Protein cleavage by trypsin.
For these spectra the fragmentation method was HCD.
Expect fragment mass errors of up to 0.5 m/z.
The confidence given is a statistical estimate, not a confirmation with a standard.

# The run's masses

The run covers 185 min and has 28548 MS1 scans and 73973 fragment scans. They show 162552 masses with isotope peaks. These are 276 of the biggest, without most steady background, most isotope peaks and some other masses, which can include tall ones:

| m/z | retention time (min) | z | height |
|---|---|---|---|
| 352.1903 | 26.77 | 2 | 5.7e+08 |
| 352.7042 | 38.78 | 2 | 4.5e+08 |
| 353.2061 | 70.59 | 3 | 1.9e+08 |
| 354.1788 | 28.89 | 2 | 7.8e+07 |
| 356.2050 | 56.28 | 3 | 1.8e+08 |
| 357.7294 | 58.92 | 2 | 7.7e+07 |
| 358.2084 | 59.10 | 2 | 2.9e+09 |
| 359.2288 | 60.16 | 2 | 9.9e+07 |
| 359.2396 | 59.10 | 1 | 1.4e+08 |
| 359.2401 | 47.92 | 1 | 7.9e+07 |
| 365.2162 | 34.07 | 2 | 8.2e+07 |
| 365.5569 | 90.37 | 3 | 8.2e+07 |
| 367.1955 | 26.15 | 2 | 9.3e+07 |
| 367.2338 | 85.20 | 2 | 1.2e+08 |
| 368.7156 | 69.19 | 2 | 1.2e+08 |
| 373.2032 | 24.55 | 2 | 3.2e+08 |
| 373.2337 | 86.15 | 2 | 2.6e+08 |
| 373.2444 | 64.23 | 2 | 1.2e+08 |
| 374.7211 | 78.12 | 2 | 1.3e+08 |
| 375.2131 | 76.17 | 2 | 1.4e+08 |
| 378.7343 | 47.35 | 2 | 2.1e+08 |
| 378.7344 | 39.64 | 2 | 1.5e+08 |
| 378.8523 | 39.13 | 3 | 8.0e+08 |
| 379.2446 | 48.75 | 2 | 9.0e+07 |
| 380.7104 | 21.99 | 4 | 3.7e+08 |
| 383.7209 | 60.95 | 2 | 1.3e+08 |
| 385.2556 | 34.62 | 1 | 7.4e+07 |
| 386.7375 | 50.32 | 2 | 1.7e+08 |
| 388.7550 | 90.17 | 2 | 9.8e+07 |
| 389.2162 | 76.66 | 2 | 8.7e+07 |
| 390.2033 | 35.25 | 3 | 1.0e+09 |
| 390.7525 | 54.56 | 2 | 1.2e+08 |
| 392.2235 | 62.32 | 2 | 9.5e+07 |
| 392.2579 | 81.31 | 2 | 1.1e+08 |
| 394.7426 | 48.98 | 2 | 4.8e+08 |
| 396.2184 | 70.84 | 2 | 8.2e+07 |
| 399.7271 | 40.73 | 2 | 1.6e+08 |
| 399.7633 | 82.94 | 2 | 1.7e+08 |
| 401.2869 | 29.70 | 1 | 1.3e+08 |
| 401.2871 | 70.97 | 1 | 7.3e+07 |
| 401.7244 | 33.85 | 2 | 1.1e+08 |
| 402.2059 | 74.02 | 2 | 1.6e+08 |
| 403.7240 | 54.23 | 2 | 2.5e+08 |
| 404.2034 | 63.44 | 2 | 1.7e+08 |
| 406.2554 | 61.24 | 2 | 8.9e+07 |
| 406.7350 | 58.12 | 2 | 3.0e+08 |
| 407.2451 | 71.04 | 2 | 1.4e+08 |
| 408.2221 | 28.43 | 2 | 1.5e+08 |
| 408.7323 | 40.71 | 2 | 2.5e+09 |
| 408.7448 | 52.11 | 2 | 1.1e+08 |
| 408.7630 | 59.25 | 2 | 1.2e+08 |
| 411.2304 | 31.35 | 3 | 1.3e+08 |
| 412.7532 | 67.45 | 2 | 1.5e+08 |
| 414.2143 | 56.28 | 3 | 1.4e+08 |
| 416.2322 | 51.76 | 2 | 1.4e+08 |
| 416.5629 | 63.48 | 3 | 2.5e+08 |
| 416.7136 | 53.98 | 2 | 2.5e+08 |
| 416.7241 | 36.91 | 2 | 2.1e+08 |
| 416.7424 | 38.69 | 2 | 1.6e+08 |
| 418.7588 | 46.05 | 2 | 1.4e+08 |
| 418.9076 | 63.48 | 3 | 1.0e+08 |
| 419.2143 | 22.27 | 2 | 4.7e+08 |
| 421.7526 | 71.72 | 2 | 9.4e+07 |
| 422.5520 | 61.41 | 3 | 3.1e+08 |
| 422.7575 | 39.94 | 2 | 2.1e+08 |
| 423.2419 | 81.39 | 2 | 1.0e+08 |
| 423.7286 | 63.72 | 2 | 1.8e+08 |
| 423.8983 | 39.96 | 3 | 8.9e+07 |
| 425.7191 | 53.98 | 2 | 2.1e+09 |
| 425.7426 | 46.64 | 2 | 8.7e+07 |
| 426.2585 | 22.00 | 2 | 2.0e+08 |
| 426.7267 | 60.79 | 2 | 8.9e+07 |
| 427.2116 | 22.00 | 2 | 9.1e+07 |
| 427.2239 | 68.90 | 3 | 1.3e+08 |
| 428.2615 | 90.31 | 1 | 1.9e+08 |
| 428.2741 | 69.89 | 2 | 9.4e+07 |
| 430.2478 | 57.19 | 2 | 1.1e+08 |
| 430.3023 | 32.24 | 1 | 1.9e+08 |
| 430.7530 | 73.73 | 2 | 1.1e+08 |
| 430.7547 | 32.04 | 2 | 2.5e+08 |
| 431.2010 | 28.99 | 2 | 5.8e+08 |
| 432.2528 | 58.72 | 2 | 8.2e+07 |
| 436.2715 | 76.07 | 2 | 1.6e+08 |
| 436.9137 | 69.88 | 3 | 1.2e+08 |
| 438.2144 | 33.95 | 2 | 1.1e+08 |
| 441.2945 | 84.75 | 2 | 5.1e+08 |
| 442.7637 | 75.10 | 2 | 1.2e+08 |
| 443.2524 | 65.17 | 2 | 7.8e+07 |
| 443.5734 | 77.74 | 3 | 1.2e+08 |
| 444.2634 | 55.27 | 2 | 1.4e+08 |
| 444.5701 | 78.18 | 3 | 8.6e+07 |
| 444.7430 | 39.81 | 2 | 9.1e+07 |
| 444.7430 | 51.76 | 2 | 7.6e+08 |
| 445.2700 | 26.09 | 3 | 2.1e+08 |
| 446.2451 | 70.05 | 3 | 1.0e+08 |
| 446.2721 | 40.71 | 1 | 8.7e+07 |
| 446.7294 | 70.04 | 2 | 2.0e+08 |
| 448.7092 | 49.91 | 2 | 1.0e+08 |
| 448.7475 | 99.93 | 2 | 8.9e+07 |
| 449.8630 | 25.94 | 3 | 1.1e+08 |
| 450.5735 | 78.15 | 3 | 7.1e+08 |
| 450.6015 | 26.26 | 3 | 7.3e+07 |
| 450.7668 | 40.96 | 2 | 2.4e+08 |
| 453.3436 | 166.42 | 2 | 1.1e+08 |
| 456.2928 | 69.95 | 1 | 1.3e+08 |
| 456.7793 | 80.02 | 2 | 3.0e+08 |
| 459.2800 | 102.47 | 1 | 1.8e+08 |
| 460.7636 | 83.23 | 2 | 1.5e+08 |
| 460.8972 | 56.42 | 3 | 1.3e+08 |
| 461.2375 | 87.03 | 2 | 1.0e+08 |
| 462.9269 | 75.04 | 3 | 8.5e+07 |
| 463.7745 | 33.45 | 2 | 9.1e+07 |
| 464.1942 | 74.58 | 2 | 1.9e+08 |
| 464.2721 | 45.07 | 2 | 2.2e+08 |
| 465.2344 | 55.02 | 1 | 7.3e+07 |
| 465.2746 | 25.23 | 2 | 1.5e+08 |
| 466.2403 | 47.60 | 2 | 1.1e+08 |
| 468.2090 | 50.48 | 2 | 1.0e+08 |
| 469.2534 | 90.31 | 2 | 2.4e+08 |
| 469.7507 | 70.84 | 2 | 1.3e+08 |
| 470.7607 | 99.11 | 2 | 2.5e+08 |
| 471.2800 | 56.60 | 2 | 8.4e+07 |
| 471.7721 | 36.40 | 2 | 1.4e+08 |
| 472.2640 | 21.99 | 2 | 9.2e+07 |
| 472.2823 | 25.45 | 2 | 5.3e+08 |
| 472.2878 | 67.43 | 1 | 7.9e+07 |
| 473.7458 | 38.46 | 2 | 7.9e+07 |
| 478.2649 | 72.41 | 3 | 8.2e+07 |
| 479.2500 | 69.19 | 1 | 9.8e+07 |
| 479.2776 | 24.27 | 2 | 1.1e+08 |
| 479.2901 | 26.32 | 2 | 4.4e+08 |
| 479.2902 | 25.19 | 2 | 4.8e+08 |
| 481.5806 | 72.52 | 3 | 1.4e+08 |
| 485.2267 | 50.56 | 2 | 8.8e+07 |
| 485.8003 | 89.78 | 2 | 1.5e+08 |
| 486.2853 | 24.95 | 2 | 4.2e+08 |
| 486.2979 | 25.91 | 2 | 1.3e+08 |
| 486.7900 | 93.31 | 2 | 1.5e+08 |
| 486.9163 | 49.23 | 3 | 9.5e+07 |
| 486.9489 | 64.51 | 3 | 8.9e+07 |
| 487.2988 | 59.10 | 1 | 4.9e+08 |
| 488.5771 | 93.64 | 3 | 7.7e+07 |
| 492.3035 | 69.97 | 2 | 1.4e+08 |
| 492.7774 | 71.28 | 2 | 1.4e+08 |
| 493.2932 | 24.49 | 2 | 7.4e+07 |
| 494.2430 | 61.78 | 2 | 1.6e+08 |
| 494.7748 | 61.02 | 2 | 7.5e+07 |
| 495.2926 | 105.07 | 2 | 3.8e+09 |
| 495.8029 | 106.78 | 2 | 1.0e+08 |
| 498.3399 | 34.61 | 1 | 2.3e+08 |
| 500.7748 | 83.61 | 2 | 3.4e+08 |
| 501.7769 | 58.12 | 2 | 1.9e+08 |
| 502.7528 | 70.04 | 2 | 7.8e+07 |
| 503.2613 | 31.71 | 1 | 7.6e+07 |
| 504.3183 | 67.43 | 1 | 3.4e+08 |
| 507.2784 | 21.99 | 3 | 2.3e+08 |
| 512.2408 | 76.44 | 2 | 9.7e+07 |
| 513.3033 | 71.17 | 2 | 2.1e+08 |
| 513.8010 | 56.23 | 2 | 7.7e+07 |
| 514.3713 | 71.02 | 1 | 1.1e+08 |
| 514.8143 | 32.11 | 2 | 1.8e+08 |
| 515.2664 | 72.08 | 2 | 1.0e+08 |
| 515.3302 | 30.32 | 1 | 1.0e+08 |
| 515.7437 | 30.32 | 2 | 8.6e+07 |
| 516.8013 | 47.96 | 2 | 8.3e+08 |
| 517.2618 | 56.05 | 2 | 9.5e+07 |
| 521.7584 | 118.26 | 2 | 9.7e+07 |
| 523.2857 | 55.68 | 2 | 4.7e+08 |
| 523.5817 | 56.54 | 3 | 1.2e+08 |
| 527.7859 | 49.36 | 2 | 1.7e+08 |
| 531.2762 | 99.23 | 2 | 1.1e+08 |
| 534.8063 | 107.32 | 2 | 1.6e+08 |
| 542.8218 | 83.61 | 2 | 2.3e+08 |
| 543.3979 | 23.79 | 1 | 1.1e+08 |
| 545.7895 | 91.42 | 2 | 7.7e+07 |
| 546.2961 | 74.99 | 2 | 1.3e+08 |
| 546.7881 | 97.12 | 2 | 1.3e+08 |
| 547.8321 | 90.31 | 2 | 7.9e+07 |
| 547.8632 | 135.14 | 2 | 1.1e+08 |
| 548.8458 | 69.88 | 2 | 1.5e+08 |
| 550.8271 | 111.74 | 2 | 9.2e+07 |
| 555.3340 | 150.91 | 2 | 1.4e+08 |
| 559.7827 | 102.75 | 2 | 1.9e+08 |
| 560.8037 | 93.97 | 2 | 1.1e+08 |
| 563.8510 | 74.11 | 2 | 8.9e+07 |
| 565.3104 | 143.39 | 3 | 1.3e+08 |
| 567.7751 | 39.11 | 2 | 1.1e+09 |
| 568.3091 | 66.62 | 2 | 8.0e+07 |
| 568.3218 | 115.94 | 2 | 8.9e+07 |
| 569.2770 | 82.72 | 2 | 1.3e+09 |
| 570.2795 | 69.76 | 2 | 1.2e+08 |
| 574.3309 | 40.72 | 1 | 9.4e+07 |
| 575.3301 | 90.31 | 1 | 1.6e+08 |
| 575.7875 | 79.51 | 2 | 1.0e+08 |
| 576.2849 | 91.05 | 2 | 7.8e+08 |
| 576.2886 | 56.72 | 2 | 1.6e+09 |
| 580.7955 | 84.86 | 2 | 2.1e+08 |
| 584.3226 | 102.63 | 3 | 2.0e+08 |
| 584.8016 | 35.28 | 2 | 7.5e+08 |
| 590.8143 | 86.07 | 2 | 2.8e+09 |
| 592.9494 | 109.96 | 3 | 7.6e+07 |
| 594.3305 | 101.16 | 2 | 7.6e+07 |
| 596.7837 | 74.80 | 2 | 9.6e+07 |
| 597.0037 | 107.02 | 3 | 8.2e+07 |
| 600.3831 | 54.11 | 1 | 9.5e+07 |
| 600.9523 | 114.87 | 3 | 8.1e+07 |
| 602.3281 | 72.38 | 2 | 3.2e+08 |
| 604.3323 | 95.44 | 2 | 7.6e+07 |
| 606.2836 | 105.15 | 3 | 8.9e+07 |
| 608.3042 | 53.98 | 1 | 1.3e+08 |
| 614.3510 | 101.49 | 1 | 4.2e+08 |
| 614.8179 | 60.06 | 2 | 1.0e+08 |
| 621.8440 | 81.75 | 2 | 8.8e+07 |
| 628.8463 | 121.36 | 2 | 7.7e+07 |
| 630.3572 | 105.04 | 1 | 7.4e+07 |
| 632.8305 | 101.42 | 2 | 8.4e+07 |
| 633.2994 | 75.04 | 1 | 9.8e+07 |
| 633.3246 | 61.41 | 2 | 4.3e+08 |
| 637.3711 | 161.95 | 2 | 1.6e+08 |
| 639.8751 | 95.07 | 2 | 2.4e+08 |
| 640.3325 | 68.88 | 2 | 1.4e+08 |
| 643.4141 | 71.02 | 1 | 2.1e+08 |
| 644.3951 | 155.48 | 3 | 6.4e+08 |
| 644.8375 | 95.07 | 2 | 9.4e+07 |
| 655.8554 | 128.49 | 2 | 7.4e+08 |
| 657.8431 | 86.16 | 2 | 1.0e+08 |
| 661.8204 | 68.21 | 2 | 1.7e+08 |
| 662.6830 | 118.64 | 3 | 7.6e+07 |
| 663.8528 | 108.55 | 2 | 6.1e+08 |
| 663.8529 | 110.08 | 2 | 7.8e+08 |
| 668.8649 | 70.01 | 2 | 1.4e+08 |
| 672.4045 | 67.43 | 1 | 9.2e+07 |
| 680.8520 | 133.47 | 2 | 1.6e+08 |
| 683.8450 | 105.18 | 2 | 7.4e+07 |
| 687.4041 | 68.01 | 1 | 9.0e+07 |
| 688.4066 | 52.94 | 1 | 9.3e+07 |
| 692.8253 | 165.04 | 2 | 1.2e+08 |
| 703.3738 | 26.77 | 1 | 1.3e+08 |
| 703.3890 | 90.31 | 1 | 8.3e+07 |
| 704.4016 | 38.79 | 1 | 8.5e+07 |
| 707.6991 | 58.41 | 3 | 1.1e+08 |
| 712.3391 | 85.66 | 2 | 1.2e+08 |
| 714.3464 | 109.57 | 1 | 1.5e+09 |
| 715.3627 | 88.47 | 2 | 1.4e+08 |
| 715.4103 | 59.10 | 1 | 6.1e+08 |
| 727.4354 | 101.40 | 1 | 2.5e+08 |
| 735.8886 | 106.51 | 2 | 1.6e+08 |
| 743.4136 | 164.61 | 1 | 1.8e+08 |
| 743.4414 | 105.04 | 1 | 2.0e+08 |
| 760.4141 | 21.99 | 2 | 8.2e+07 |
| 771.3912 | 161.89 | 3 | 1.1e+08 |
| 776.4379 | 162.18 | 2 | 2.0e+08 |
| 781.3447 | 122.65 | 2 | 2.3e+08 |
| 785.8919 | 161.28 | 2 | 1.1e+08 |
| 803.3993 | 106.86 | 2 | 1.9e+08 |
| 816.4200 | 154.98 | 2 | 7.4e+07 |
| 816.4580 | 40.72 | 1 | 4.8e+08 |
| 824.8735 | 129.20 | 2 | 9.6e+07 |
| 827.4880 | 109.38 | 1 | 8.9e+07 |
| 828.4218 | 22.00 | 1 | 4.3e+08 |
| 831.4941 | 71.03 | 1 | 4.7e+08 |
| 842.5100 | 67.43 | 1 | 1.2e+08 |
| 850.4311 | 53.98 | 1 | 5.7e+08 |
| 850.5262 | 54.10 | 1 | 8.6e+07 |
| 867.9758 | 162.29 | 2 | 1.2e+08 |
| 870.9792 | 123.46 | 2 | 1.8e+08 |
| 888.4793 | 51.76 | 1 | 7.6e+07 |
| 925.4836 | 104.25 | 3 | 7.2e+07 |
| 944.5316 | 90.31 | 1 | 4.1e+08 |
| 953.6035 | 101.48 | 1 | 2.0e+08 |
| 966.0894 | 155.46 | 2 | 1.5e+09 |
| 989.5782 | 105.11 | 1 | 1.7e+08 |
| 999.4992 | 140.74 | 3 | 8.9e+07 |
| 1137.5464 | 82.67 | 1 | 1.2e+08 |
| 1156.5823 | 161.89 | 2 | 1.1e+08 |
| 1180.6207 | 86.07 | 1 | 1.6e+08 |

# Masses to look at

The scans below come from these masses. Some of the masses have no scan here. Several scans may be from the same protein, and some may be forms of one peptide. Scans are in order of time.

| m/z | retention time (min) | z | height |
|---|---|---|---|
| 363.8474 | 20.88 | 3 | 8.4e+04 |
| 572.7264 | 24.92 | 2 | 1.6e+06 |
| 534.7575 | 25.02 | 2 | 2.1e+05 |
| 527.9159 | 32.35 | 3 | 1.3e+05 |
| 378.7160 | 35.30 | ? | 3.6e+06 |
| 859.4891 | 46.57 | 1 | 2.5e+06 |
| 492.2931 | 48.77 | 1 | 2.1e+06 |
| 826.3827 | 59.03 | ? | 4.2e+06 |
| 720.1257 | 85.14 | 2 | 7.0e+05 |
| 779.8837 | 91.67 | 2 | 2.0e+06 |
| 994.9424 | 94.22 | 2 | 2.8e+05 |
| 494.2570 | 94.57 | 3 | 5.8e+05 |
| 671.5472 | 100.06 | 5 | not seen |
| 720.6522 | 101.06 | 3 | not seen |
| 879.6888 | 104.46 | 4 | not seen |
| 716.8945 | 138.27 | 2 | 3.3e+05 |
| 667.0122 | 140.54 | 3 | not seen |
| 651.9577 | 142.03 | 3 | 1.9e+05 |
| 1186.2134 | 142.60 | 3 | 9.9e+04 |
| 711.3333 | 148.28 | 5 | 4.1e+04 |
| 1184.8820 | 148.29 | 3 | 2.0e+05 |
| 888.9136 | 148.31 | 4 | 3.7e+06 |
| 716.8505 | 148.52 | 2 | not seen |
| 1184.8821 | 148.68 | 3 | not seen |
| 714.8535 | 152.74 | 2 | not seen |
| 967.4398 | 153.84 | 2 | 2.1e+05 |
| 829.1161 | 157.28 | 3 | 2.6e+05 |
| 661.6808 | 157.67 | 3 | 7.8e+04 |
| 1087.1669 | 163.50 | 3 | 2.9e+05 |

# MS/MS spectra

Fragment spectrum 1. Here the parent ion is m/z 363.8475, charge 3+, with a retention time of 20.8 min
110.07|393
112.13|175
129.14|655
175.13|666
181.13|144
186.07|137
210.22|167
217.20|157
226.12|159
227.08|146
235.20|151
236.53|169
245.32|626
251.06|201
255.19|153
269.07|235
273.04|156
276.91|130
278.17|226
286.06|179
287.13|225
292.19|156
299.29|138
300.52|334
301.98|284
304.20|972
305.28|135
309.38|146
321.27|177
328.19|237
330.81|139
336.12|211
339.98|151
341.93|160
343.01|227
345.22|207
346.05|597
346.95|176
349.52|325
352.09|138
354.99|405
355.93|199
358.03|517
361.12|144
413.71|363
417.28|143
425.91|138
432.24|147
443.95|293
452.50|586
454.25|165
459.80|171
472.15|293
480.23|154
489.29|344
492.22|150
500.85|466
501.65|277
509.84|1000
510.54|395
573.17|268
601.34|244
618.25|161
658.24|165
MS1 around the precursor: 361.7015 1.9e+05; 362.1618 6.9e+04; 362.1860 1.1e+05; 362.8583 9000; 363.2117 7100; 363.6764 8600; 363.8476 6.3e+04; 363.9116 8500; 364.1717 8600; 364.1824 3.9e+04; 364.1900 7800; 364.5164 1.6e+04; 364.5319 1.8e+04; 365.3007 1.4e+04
Peaks accounted for:
175.13  y1
245.32  y4++
304.20  y2
358.03  parent-H2O+++
432.24  y3
452.50  y7++
472.15  b4
489.29  y4
509.84  y8++
601.34  b5
618.25  y5
658.24  b6
Proposed sequence: ADREEGKER
Probability: 99%
Alternatives: nothing close

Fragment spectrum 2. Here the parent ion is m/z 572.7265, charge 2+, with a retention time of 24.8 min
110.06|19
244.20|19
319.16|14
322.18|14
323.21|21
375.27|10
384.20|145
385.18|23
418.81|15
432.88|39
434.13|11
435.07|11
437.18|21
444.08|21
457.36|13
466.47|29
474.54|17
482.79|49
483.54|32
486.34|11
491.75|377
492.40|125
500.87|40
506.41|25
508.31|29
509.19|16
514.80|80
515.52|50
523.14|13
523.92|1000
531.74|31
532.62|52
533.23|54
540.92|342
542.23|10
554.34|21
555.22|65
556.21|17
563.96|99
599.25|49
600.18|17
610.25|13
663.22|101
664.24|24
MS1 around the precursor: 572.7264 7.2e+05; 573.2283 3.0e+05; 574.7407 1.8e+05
Peaks accounted for:
437.18  b4
523.92  y4 or b5
563.96  parent-H2O++
Proposed sequence: YSGESPM(+15.99)DDK
Probability: 70%
Alternatives: something unlisted, 30%

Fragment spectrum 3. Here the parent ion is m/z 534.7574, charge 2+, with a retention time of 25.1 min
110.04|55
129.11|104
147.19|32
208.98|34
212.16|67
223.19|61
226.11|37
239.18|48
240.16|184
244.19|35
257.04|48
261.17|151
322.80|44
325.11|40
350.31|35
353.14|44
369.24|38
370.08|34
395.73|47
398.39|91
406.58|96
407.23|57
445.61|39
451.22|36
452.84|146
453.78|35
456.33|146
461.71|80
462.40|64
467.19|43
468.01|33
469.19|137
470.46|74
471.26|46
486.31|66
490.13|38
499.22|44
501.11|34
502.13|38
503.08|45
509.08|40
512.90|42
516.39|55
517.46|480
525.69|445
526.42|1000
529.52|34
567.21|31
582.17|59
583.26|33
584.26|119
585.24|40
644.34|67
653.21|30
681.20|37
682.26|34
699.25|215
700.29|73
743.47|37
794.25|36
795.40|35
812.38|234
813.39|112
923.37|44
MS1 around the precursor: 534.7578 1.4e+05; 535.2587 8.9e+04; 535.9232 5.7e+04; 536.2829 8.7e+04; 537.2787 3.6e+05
Peaks accounted for:
110.04  immonium H
129.11  y1-H2O
147.19  y1
239.18  b2-H2O
240.16  b2-NH3
244.19  y2-NH3
257.04  b2
261.17  y2
353.14  b3-NH3
398.39  y3 or y7-NH3++
406.58  y7++
451.22  y4-H2O
452.84  b8-H2O++
467.19  b4-H2O
469.19  y4
525.69  parent-H2O++
567.21  y5-NH3
582.17  b5-H2O
584.26  y5
585.24  y5 isotope
653.21  b6-H2O
681.20  y6-H2O
699.25  y6
700.29  y6 isotope
812.38  y7
813.39  y7 isotope
923.37  y8-NH3
Proposed sequence: QQLDDAHNK
Probability: 99%
Alternatives: nothing close

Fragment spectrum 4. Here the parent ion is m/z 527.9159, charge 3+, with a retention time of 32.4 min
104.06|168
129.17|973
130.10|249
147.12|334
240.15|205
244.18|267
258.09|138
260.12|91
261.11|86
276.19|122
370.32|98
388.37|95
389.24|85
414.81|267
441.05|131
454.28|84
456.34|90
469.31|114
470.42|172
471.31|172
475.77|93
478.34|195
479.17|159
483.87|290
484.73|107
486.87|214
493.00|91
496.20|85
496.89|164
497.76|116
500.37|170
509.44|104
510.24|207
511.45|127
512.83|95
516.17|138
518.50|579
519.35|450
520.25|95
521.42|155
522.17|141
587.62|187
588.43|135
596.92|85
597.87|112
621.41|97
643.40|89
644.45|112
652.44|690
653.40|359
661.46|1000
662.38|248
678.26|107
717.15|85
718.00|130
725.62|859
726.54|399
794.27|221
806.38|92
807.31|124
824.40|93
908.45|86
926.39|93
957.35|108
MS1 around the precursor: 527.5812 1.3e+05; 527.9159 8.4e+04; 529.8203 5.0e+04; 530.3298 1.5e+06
Peaks accounted for:
104.06  immonium M
129.17  y1-H2O
147.12  y1
260.12  b2
276.19  y2
518.50  y4
596.92  b9++ or y9++
644.45  b10-H2O++
652.44  y10-H2O++
661.46  y10++
678.26  y5
718.00  b11++
725.62  y11++
807.31  y6
Proposed sequence: MKEQEKEC(+57.02)ELEK at M+1
Probability: 99%
Alternatives: nothing close

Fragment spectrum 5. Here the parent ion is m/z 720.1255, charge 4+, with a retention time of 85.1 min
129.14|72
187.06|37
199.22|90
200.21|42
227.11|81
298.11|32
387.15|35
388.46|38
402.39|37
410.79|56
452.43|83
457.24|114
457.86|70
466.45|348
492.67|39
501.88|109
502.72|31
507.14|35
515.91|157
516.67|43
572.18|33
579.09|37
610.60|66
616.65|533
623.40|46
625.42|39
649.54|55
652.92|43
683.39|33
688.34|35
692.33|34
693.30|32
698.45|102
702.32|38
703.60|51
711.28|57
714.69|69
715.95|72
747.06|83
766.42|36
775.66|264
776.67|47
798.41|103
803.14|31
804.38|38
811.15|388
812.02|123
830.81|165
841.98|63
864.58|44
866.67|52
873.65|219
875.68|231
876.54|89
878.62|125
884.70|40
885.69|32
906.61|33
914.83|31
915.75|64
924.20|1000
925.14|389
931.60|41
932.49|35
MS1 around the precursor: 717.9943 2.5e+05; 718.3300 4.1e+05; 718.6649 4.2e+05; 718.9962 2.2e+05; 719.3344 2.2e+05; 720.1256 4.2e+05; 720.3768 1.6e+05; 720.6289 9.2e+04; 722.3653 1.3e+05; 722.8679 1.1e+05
Peaks accounted for:
227.11  b2
466.45  b8++
515.91  y4
579.09  b5
616.65  y17+++
715.95  b6
747.06  y13++
775.66  y14++
803.14  b7
811.15  y15++ or b23+++
875.68  y16++
924.20  y17++
Proposed sequence: LLQHSHSQVPEAGSTTFQGIIEANRR at M+1
Probability: 99%
Alternatives: nothing close

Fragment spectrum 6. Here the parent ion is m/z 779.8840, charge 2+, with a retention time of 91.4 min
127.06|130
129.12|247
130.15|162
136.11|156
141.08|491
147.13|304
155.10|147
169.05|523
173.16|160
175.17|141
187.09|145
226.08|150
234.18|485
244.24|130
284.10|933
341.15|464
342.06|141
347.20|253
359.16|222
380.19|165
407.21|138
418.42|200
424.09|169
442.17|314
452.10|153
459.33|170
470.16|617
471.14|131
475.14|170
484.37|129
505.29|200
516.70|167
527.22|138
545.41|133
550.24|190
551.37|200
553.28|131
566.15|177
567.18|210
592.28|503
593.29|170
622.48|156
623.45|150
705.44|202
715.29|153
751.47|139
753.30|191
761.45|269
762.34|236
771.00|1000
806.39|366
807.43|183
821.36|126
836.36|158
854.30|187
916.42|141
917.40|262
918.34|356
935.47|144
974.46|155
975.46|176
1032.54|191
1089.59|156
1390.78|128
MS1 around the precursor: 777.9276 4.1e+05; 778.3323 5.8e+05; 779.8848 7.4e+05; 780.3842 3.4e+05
Peaks accounted for:
129.12  y1-H2O
141.08  a2
147.13  y1
169.05  b2
234.18  y2
284.10  b3
341.15  b4
347.20  y3
442.17  a5
452.10  b5-H2O
470.16  b5
471.14  b5 isotope
505.29  y5
516.70  y10++
527.22  b6
545.41  y11++
592.28  y6
593.29  y6 isotope
705.44  y7
753.30  b8
771.00  parent-H2O++
806.39  y8
807.43  y8 isotope
836.36  b9-H2O
854.30  b9
935.47  y9
1032.54  y10
1089.59  y11
1390.78  y14
Proposed sequence: PADGEGPETLSSALSK
Probability: 99%
Alternatives: nothing close

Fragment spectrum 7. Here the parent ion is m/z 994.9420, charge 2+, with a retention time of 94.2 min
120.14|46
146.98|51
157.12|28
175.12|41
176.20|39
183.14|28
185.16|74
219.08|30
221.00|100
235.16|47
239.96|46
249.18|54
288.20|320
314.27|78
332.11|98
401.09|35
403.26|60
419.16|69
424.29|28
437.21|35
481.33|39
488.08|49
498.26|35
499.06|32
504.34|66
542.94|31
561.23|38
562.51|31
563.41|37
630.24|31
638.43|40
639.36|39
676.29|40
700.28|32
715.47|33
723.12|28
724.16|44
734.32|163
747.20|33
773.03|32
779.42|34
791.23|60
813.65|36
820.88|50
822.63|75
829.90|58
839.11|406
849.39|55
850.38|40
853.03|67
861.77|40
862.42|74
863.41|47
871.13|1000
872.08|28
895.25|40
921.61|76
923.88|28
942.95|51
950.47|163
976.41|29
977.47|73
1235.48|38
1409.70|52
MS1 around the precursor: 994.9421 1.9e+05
Peaks accounted for:
157.12  y1-H2O
175.12  y1
221.00  a2
249.18  b2
288.20  y2
403.26  y3
504.34  y4
734.32  y6
849.39  y7
871.13  y16++
921.61  y17++
950.47  y8
1409.70  y13
Proposed sequence: FTPSM(+15.99)SSGLDTDTETDLR
Probability: 99%
Alternatives: nothing close

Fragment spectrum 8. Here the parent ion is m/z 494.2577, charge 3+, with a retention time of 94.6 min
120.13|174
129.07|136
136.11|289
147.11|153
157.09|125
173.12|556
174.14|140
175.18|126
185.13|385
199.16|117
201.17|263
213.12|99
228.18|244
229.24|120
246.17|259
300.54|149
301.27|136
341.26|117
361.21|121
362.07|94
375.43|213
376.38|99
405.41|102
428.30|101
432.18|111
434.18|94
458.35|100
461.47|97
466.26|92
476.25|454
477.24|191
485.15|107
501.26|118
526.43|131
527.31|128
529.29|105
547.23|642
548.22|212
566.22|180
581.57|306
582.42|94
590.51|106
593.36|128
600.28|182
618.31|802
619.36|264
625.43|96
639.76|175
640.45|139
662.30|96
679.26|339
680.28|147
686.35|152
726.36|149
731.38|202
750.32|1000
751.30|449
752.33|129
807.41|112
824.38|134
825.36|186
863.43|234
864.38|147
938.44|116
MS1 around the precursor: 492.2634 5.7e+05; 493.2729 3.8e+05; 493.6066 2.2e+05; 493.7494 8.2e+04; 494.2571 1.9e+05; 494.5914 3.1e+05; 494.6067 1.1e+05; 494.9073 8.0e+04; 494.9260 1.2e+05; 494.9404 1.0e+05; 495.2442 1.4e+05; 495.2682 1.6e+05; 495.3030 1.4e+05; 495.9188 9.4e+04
Peaks accounted for:
157.09  y1-H2O
246.17  y2
432.18  b7++
434.18  b3-NH3
458.35  y9++
476.25  y4
477.24  y4 isotope
529.29  y5-H2O
547.23  y5
566.22  b4
618.31  y6 or b11++
662.30  b5-NH3
679.26  b5
680.28  b5 isotope
731.38  y7
750.32  b6
751.30  b6 isotope
863.43  b7
864.38  b7 isotope
Proposed sequence: M(+15.99)RFDLALAATEAR
Probability: 99%
Alternatives: nothing close

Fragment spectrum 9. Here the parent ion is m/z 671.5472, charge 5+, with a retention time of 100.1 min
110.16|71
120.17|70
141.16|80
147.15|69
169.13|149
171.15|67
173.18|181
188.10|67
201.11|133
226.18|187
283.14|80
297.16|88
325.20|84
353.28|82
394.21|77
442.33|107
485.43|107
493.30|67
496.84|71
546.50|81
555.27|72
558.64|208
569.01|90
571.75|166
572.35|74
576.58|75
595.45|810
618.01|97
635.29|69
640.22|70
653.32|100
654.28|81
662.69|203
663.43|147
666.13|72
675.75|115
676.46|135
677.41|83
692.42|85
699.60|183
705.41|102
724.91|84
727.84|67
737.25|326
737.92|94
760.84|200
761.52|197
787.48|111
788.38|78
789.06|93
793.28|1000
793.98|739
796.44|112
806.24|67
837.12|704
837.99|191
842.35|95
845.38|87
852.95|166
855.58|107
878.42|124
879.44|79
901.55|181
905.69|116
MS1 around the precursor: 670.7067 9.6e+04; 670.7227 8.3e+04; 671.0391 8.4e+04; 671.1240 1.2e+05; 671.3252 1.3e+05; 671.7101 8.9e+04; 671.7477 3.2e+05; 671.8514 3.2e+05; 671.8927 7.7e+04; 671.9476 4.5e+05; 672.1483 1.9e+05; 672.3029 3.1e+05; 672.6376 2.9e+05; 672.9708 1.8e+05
Peaks accounted for:
110.16  immonium H
141.16  b2-H2O
173.18  y3++
442.33  y4
485.43  b5
496.84  y8++
546.50  y9++
555.27  y5
635.29  b7-H2O
653.32  b7
692.42  y6
737.25  y19+++
760.84  y20+++
793.28  y21+++
837.12  y14++
845.38  y23+++
855.58  y7
878.42  b10
879.44  b10 isotope
905.69  y15++
Proposed sequence: ASTPQPAPAGVPALASQHPPEEEVHYHLPVAR
Probability: 99%
Alternatives: nothing close

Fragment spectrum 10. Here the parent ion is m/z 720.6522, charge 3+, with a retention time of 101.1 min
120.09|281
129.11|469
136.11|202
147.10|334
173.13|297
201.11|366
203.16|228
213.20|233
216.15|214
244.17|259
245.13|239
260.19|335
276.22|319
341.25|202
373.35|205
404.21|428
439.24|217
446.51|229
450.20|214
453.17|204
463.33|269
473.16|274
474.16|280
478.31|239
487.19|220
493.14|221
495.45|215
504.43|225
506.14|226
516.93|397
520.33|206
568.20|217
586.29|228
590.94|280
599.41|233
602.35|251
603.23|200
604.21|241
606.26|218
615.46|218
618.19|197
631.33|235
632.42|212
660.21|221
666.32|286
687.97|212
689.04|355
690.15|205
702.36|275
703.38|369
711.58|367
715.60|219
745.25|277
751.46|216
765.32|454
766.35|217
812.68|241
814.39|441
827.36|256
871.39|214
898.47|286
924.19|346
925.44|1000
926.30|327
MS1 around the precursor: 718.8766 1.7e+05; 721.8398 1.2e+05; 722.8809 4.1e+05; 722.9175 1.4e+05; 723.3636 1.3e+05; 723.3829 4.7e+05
Peaks accounted for:
120.09  a1
129.11  y1-H2O
136.11  immonium Y
147.10  y1
260.19  y2
276.22  b2
341.25  y3-H2O
404.21  b3
463.33  y7++
473.16  y4
602.35  y5
618.19  b10++
631.33  b5
745.25  b6
765.32  y6 or y12++
925.44  y7
926.30  y7 isotope
Proposed sequence: M(+15.99)QQLNNM(+15.99)DEVC(+57.02)YENVLK
Probability: 99%
Alternatives: nothing close

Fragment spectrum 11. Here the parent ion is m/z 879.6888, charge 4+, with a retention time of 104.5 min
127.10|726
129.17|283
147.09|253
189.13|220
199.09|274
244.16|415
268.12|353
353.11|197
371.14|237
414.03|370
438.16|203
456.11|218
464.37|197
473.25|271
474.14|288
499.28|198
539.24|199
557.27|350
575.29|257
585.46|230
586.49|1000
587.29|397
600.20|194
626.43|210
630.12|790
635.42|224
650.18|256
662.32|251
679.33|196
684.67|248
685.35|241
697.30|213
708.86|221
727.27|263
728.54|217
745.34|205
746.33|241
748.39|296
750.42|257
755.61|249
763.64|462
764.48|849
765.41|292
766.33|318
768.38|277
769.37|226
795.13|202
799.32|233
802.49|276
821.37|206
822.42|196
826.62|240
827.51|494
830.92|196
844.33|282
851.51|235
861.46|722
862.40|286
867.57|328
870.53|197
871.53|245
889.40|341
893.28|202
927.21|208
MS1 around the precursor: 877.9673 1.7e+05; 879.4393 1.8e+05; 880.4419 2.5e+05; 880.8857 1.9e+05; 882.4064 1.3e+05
Peaks accounted for:
129.17  y1-H2O
147.09  y1
189.13  b2
244.16  y2
268.12  b3-H2O
474.14  b5
586.49  y11++
630.12  y12++
662.32  b7
745.34  b8-H2O
802.49  y7
889.40  y8
Proposed sequence: STPSTSTTPTATQPTSLGQLAVQSPGQSNQTTNPK at M+2
Probability: 85%
Alternatives: something unlisted, 15%

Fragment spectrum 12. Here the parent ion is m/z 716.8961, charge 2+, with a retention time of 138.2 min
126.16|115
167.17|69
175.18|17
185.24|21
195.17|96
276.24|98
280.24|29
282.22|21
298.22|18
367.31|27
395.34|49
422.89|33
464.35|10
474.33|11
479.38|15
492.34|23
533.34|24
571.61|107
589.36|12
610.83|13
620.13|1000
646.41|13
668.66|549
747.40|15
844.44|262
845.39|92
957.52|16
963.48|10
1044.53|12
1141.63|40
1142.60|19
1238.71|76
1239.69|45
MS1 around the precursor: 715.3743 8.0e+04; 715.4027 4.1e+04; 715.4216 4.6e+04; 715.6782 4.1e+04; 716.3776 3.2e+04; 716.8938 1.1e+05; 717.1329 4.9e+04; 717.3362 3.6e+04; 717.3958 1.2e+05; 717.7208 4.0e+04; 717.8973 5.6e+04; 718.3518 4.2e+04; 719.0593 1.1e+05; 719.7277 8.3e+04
Peaks accounted for:
167.17  a2
175.18  y1
195.17  b2
276.24  y2
422.89  y8++
533.34  y5
571.61  y11++
589.36  b6
620.13  y12++
646.41  y6
668.66  y13++
844.44  y8
845.39  y8 isotope
1141.63  y11
1142.60  y11 isotope
1238.71  y12
1239.69  y12 isotope
Proposed sequence: PPPPSLPTIGAETR
Probability: 99%
Alternatives: nothing close

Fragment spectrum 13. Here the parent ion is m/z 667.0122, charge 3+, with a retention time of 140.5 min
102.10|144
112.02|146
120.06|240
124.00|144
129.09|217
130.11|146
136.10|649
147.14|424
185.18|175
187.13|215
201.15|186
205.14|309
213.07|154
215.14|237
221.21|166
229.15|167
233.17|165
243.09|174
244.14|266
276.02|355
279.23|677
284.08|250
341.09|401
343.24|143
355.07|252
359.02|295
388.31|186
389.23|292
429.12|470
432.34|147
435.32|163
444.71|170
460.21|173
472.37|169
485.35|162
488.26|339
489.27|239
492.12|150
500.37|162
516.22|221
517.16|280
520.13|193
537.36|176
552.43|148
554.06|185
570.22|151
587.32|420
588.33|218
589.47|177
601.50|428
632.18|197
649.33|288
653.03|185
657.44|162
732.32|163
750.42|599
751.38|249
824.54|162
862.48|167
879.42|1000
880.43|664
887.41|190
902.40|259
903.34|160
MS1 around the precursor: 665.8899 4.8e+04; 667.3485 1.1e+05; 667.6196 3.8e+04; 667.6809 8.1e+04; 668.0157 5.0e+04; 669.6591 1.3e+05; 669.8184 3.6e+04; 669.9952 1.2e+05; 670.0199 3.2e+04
Peaks accounted for:
129.09  y1-H2O
136.10  immonium Y
147.14  y1
205.14  b2
229.15  y2-NH3
276.02  b3
388.31  y4
389.23  b4
488.26  b5
516.22  y5
587.32  y6
588.33  y6 isotope
750.42  y7
751.38  y7 isotope
862.48  y15++ or y8-NH3
879.42  y8
880.43  y8 isotope
Proposed sequence: GM(+15.99)ALVLYNEIEYAQAAVK
Probability: 99%
Alternatives: nothing close

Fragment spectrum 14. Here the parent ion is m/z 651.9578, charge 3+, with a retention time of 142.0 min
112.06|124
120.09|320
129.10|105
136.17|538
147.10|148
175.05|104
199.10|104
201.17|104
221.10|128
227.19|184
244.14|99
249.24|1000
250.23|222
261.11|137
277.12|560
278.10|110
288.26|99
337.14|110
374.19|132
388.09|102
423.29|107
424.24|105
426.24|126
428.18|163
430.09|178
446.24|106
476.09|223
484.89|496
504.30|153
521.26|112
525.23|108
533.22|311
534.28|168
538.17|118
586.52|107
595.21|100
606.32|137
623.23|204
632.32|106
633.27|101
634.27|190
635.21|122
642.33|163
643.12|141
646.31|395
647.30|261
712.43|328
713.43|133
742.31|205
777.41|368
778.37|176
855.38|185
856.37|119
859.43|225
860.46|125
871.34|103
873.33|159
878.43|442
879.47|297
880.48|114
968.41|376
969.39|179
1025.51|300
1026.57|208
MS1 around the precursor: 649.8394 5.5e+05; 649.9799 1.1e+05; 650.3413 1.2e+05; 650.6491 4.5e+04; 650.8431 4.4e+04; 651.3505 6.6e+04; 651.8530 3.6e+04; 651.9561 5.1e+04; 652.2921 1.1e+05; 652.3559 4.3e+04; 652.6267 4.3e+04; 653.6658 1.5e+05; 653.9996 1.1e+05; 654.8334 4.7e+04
Peaks accounted for:
120.09  immonium F
129.10  y1-H2O
136.17  immonium Y
147.10  y1
337.14  y2
388.09  b3-NH3
476.09  b4
484.89  y7++
533.22  b9-H2O++
595.21  y4
623.23  b5
646.31  parent-H2O+++
742.31  y5
871.34  y6
873.33  b7
968.41  y7
969.39  y7 isotope
Proposed sequence: QEM(+15.99)AFYSLPEFEEW(+3.99)K
Probability: 90%
Alternatives: nothing close

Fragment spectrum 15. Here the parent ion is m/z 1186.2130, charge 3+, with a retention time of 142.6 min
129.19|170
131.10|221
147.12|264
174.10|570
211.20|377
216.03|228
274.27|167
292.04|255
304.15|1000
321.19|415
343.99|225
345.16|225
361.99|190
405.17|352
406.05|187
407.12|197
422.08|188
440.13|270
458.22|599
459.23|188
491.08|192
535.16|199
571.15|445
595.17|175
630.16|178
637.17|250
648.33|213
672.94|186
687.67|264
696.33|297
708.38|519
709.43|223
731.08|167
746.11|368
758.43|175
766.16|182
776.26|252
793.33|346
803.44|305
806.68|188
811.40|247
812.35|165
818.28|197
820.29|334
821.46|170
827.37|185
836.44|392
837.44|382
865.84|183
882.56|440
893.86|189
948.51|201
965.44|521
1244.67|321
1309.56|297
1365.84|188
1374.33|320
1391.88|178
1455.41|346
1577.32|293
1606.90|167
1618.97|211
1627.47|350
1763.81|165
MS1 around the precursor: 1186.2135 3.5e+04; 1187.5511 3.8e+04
Peaks accounted for:
147.12  y1
216.03  y2-H2O
304.15  b2
321.19  y3
405.17  b3
440.13  y4-H2O
458.22  y4
459.23  y4 isotope
648.33  b5
696.33  y12++
708.38  y6
709.43  y6 isotope
746.11  y13++
793.33  b6-H2O
803.44  y14++
806.68  y21+++
811.40  b6
812.35  b6 isotope
836.44  y7
882.56  y16++
948.51  y8-NH3
965.44  y8
1244.67  y22++
1309.56  y23++
1391.88  y12
1455.41  y25++
1618.97  b27++
1627.47  y28++
1763.81  y16
Proposed sequence: LW(+3.99)TDQYEEAFTNQYSADVQNALEQHLHSSK
Probability: 85%
Alternatives: something unlisted, 15%

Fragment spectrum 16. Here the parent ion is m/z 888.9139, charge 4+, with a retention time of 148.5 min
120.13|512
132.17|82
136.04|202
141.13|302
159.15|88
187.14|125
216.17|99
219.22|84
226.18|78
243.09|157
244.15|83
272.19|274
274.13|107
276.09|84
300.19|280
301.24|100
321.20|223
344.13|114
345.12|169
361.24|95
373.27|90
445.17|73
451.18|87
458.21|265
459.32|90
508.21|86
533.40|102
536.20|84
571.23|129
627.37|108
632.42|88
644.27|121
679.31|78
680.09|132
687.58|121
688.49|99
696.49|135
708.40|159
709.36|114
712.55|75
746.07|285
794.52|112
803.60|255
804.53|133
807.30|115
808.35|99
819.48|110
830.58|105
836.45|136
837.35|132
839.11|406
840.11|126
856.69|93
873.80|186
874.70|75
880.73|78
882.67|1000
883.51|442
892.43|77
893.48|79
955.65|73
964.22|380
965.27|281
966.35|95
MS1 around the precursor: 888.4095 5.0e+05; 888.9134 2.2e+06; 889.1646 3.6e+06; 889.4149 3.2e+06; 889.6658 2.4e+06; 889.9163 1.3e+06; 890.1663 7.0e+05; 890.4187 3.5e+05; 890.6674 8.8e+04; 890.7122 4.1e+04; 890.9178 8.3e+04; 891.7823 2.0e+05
Relative to scan 15, the neutral mass is about 3.99 Da lighter. Recurring here: that scan's y3, y4, y6, y7, y12++, y13++, y14++ and y16++. Shifted by that mass: scan 15's b2 to 300.19, b5 to 644.27, b6 to 807.30.
Peaks accounted for:
120.13  immonium F
136.04  immonium Y
159.15  immonium W
216.17  y2-H2O
272.19  a2
300.19  b2
321.20  y3
373.27  a3
458.21  y4
459.32  y4 isotope
571.23  y5
632.42  y11++
644.27  b5
696.49  y12++
708.40  y6
746.07  y13++
803.60  y14++
807.30  b6
836.45  y7
839.11  y15++
882.67  y16++
964.22  y17++
Proposed sequence: LWTDQYEEAFTNQYSADVQNALEQHLHSSK
Probability: 99%
Alternatives: nothing close

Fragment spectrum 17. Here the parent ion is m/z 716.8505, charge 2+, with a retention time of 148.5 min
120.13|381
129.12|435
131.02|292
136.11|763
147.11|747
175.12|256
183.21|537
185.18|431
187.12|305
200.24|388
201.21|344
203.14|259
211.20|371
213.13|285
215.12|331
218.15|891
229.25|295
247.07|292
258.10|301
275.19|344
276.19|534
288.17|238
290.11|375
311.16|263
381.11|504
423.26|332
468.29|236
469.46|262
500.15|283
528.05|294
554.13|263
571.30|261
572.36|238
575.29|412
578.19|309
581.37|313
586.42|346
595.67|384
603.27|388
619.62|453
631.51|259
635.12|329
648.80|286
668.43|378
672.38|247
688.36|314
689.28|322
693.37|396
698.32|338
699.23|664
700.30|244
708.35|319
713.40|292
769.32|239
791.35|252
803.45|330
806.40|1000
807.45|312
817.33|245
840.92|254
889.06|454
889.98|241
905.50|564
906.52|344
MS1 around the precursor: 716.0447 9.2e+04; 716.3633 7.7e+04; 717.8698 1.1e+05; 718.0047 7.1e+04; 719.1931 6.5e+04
Peaks accounted for:
120.13  immonium F
129.12  y1-H2O
136.11  immonium Y
147.11  y1
218.15  b2
275.19  y2
381.11  b3
500.15  a4
528.05  b4
578.19  y4
688.36  y10++
693.37  y5
806.40  y6
807.45  y6 isotope
905.50  y7
906.52  y7 isotope
Proposed sequence: GC(+57.02)YFVLDW(+3.99)LQK
Probability: 85%
Alternatives: something unlisted, 15%

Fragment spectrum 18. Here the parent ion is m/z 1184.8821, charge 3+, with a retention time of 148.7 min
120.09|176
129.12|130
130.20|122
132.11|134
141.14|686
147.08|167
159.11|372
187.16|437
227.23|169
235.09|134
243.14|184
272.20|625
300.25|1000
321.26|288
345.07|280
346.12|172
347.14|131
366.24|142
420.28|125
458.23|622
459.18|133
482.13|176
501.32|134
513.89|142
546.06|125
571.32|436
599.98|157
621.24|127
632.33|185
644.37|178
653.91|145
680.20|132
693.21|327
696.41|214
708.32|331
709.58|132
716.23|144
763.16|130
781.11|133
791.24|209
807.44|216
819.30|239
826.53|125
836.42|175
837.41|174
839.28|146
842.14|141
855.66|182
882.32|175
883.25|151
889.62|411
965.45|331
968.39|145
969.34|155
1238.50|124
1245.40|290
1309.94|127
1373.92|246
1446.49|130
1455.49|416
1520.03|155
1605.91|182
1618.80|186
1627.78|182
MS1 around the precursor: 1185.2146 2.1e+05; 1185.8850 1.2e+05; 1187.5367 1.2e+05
Same neutral mass as scan 16, in a different charge state and at about the same time. Recurring here: that scan's y4, y5, y6, y7, y11++, y12++, y15++ and y16++.
Peaks accounted for:
120.09  immonium F
129.12  y1-H2O
147.08  y1
159.11  immonium W
272.20  a2
300.25  b2
321.26  y3
458.23  y4
459.18  y4 isotope
571.32  y5
632.33  y11++
644.37  b5
696.41  y12++
708.32  y6
807.44  b6
836.42  y7
839.28  y15++
882.32  y16++
965.45  y8
1238.50  b21++
1373.92  y24++
1455.49  y25++
1605.91  y14
Proposed sequence: LWTDQYEEAFTNQYSADVQNALEQHLHSSK
Probability: 99%
Alternatives: nothing close

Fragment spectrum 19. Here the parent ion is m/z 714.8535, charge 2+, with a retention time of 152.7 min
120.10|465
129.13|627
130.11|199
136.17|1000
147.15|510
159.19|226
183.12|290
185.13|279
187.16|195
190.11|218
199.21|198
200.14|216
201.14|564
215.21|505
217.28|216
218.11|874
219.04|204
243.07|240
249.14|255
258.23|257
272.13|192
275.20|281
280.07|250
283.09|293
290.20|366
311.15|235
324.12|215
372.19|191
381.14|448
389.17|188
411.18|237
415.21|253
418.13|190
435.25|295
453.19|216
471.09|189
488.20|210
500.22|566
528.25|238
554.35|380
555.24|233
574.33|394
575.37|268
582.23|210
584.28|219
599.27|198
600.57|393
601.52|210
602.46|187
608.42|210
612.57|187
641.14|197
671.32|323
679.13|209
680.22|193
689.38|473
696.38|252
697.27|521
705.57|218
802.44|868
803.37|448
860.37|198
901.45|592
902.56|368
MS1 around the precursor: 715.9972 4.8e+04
Relative to scan 17, this peptide measures about 3.99 Da lighter. Shared peaks include scan 17's b2, b3, b4, y1 and y2. Shifted by that mass: that scan's y4 to 574.33, y5 to 689.38, y6 to 802.44, y7 to 901.45.
Peaks accounted for:
120.10  immonium F
129.13  y1-H2O
136.17  immonium Y
147.15  y1
159.19  immonium W
190.11  a2
200.14  b2-H2O
218.11  b2
275.20  y2
381.14  b3
500.22  a4
528.25  b4
574.33  y4
599.27  a5
689.38  y5
802.44  y6
803.37  y6 isotope
901.45  y7
902.56  y7 isotope
Proposed sequence: GC(+57.02)YFVLDWLQK
Probability: 99%
Alternatives: nothing close

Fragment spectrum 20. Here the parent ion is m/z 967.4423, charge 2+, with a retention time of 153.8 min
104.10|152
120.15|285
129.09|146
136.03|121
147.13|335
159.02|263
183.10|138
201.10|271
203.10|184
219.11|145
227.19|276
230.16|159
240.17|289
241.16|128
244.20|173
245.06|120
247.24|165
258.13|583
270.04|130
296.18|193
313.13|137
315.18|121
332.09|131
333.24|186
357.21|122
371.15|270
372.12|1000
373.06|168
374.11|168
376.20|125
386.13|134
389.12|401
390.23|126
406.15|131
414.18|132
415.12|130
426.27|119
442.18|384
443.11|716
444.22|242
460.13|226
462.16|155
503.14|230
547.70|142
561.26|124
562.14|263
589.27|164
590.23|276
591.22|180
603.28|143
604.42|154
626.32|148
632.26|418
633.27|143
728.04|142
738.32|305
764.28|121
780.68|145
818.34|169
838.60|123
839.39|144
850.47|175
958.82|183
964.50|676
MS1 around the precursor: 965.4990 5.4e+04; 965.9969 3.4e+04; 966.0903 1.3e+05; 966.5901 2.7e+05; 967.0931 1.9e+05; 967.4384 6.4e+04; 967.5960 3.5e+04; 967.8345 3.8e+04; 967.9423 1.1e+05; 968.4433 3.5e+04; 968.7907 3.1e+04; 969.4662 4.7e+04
Peaks accounted for:
104.10  immonium M
120.15  immonium F
129.09  y1-H2O
136.03  immonium Y
147.13  y1
159.02  immonium W
230.16  a2
240.17  b2-H2O
258.13  b2
315.18  y2-H2O
333.24  y2
371.15  b3-H2O
372.12  b3-NH3
373.06  b3-NH3 isotope
389.12  b3
390.23  b3 isotope
442.18  b4-H2O
443.11  b4-NH3
460.13  b4
462.16  y3
589.27  b5-H2O
590.23  b5-NH3
738.32  y5
964.50  y7
Proposed sequence: QEMAFYSLPEFEEWK
Probability: 99%
Alternatives: nothing close

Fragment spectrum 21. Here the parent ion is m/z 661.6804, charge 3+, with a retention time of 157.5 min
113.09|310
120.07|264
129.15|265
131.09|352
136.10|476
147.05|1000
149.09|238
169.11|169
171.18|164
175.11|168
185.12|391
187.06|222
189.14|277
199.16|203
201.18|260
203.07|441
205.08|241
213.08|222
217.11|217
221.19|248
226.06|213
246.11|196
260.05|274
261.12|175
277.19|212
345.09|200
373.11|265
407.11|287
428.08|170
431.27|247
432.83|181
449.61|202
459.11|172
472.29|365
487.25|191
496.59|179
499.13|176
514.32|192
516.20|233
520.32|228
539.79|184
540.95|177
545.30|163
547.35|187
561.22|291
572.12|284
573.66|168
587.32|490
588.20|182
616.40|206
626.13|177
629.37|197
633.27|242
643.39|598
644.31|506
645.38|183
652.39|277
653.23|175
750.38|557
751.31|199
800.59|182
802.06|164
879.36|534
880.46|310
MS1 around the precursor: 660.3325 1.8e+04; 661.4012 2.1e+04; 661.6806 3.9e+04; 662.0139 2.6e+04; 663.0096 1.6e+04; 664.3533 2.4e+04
Compared with scan 13, this peptide measures about 16.00 Da lighter. Shared peaks include scan 13's y1, y5, y6, y7 and y8. Shifted by that mass: that scan's b3 to 260.05, b4 to 373.11, b5 to 472.29.
Peaks accounted for:
136.10  immonium Y
147.05  y1
246.11  y2
260.05  b3
373.11  b4
472.29  b5
516.20  y5
561.22  y10++
587.32  y6
588.20  y6 isotope
750.38  y7
751.31  y7 isotope
879.36  y8
880.46  y8 isotope
Proposed sequence: GMALVLYNEIEYAQAAVK
Probability: 99%
Alternatives: nothing close

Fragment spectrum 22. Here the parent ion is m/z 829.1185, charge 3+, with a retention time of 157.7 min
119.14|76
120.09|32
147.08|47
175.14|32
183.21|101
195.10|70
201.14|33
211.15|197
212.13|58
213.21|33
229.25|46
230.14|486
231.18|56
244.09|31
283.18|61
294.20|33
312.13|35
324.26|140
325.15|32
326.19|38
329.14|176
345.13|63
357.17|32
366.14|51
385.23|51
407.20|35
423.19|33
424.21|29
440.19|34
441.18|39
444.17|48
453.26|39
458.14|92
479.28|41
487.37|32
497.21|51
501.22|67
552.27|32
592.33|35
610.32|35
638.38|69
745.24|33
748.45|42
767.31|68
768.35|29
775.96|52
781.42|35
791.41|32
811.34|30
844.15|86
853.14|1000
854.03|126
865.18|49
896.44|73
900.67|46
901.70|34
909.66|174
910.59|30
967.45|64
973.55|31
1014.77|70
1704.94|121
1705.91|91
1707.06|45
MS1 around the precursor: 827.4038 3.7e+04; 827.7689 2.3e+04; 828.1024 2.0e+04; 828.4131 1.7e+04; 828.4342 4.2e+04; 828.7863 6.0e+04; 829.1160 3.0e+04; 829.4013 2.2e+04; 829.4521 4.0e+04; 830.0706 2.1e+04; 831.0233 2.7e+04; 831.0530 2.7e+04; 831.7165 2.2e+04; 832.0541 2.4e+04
Peaks accounted for:
175.14  y1
230.14  b2
312.13  b3-NH3
329.14  b3
440.19  b4-H2O
444.17  y4
458.14  b4
501.22  y5
638.38  y6
767.31  y7
768.35  y7 isotope
775.96  y15++
781.42  b7
844.15  y17-H2O++
853.14  y17++
896.44  y8
909.66  y18++
967.45  y9
1014.77  y20++
1704.94  y17
1705.91  y17 isotope
Proposed sequence: TQVEPLLPGGATLLQAEEHGGLVR
Probability: 99%
Alternatives: nothing close

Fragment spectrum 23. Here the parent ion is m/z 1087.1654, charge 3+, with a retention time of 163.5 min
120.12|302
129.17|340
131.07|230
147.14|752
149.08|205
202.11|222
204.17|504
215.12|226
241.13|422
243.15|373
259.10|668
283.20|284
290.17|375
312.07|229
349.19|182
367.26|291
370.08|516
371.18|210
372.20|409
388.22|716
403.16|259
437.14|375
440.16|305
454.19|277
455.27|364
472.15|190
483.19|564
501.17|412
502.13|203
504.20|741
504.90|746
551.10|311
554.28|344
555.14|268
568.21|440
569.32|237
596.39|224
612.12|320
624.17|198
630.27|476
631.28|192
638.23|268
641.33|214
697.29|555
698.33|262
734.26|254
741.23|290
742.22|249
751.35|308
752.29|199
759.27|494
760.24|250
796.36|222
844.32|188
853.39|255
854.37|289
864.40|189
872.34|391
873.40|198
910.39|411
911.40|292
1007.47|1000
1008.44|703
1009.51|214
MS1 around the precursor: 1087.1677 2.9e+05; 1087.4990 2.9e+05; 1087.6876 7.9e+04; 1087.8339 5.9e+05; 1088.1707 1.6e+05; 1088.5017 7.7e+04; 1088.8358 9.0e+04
Peaks accounted for:
120.12  immonium F
147.14  y1
204.17  y2
259.10  b2
349.19  y3-H2O or y6++
367.26  y3
370.08  b3-H2O
388.22  b3
454.19  y4
483.19  b4-H2O
501.17  b4
504.20  y10++
568.21  y5
630.27  b5
631.28  b5 isotope
697.29  y6
698.33  y6 isotope
741.23  b6-H2O
759.27  b6
760.24  b6 isotope
796.36  y7
853.39  y8
854.37  b7-H2O
872.34  b7
873.40  b7 isotope
910.39  y9
911.40  y9 isotope
1007.47  y10
1008.44  y10 isotope
Proposed sequence: EEEIEELDTLLSNFC(+57.02)ELSTPGGVENSYGK
Probability: 99%
Alternatives: nothing close

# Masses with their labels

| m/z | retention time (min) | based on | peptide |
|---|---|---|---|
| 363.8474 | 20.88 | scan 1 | ADREEGKER |
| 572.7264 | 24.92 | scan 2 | YSGESPM(+15.99)DDK (uncertain) |
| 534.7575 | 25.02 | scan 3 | QQLDDAHNK |
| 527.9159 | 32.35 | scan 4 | MKEQEKEC(+57.02)ELEK at M+1 |
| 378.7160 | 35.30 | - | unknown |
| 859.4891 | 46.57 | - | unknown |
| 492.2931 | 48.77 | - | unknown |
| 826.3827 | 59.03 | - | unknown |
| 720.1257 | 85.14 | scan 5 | LLQHSHSQVPEAGSTTFQGIIEANRR at M+1 |
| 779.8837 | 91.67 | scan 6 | PADGEGPETLSSALSK |
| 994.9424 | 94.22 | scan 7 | FTPSM(+15.99)SSGLDTDTETDLR |
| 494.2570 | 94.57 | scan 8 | M(+15.99)RFDLALAATEAR |
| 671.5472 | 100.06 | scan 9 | ASTPQPAPAGVPALASQHPPEEEVHYHLPVAR |
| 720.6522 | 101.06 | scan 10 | M(+15.99)QQLNNM(+15.99)DEVC(+57.02)YENVLK |
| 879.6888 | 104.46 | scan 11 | STPSTSTTPTATQPTSLGQLAVQSPGQSNQTTNPK at M+2 |
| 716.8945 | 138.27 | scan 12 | PPPPSLPTIGAETR |
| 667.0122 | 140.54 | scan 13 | GM(+15.99)ALVLYNEIEYAQAAVK |
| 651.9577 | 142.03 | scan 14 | QEM(+15.99)AFYSLPEFEEW(+3.99)K |
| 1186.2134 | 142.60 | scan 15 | LW(+3.99)TDQYEEAFTNQYSADVQNALEQHLHSSK |
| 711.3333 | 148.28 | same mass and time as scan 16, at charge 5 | LWTDQYEEAFTNQYSADVQNALEQHLHSSK |
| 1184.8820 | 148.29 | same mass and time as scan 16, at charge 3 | LWTDQYEEAFTNQYSADVQNALEQHLHSSK |
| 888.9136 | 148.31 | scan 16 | LWTDQYEEAFTNQYSADVQNALEQHLHSSK |
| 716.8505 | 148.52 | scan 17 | GC(+57.02)YFVLDW(+3.99)LQK |
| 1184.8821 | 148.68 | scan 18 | LWTDQYEEAFTNQYSADVQNALEQHLHSSK |
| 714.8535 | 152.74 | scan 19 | GC(+57.02)YFVLDWLQK |
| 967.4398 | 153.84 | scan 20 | QEMAFYSLPEFEEWK |
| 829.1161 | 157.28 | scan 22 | TQVEPLLPGGATLLQAEEHGGLVR |
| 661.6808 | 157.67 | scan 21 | GMALVLYNEIEYAQAAVK |
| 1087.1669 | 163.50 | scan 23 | EEEIEELDTLLSNFC(+57.02)ELSTPGGVENSYGK |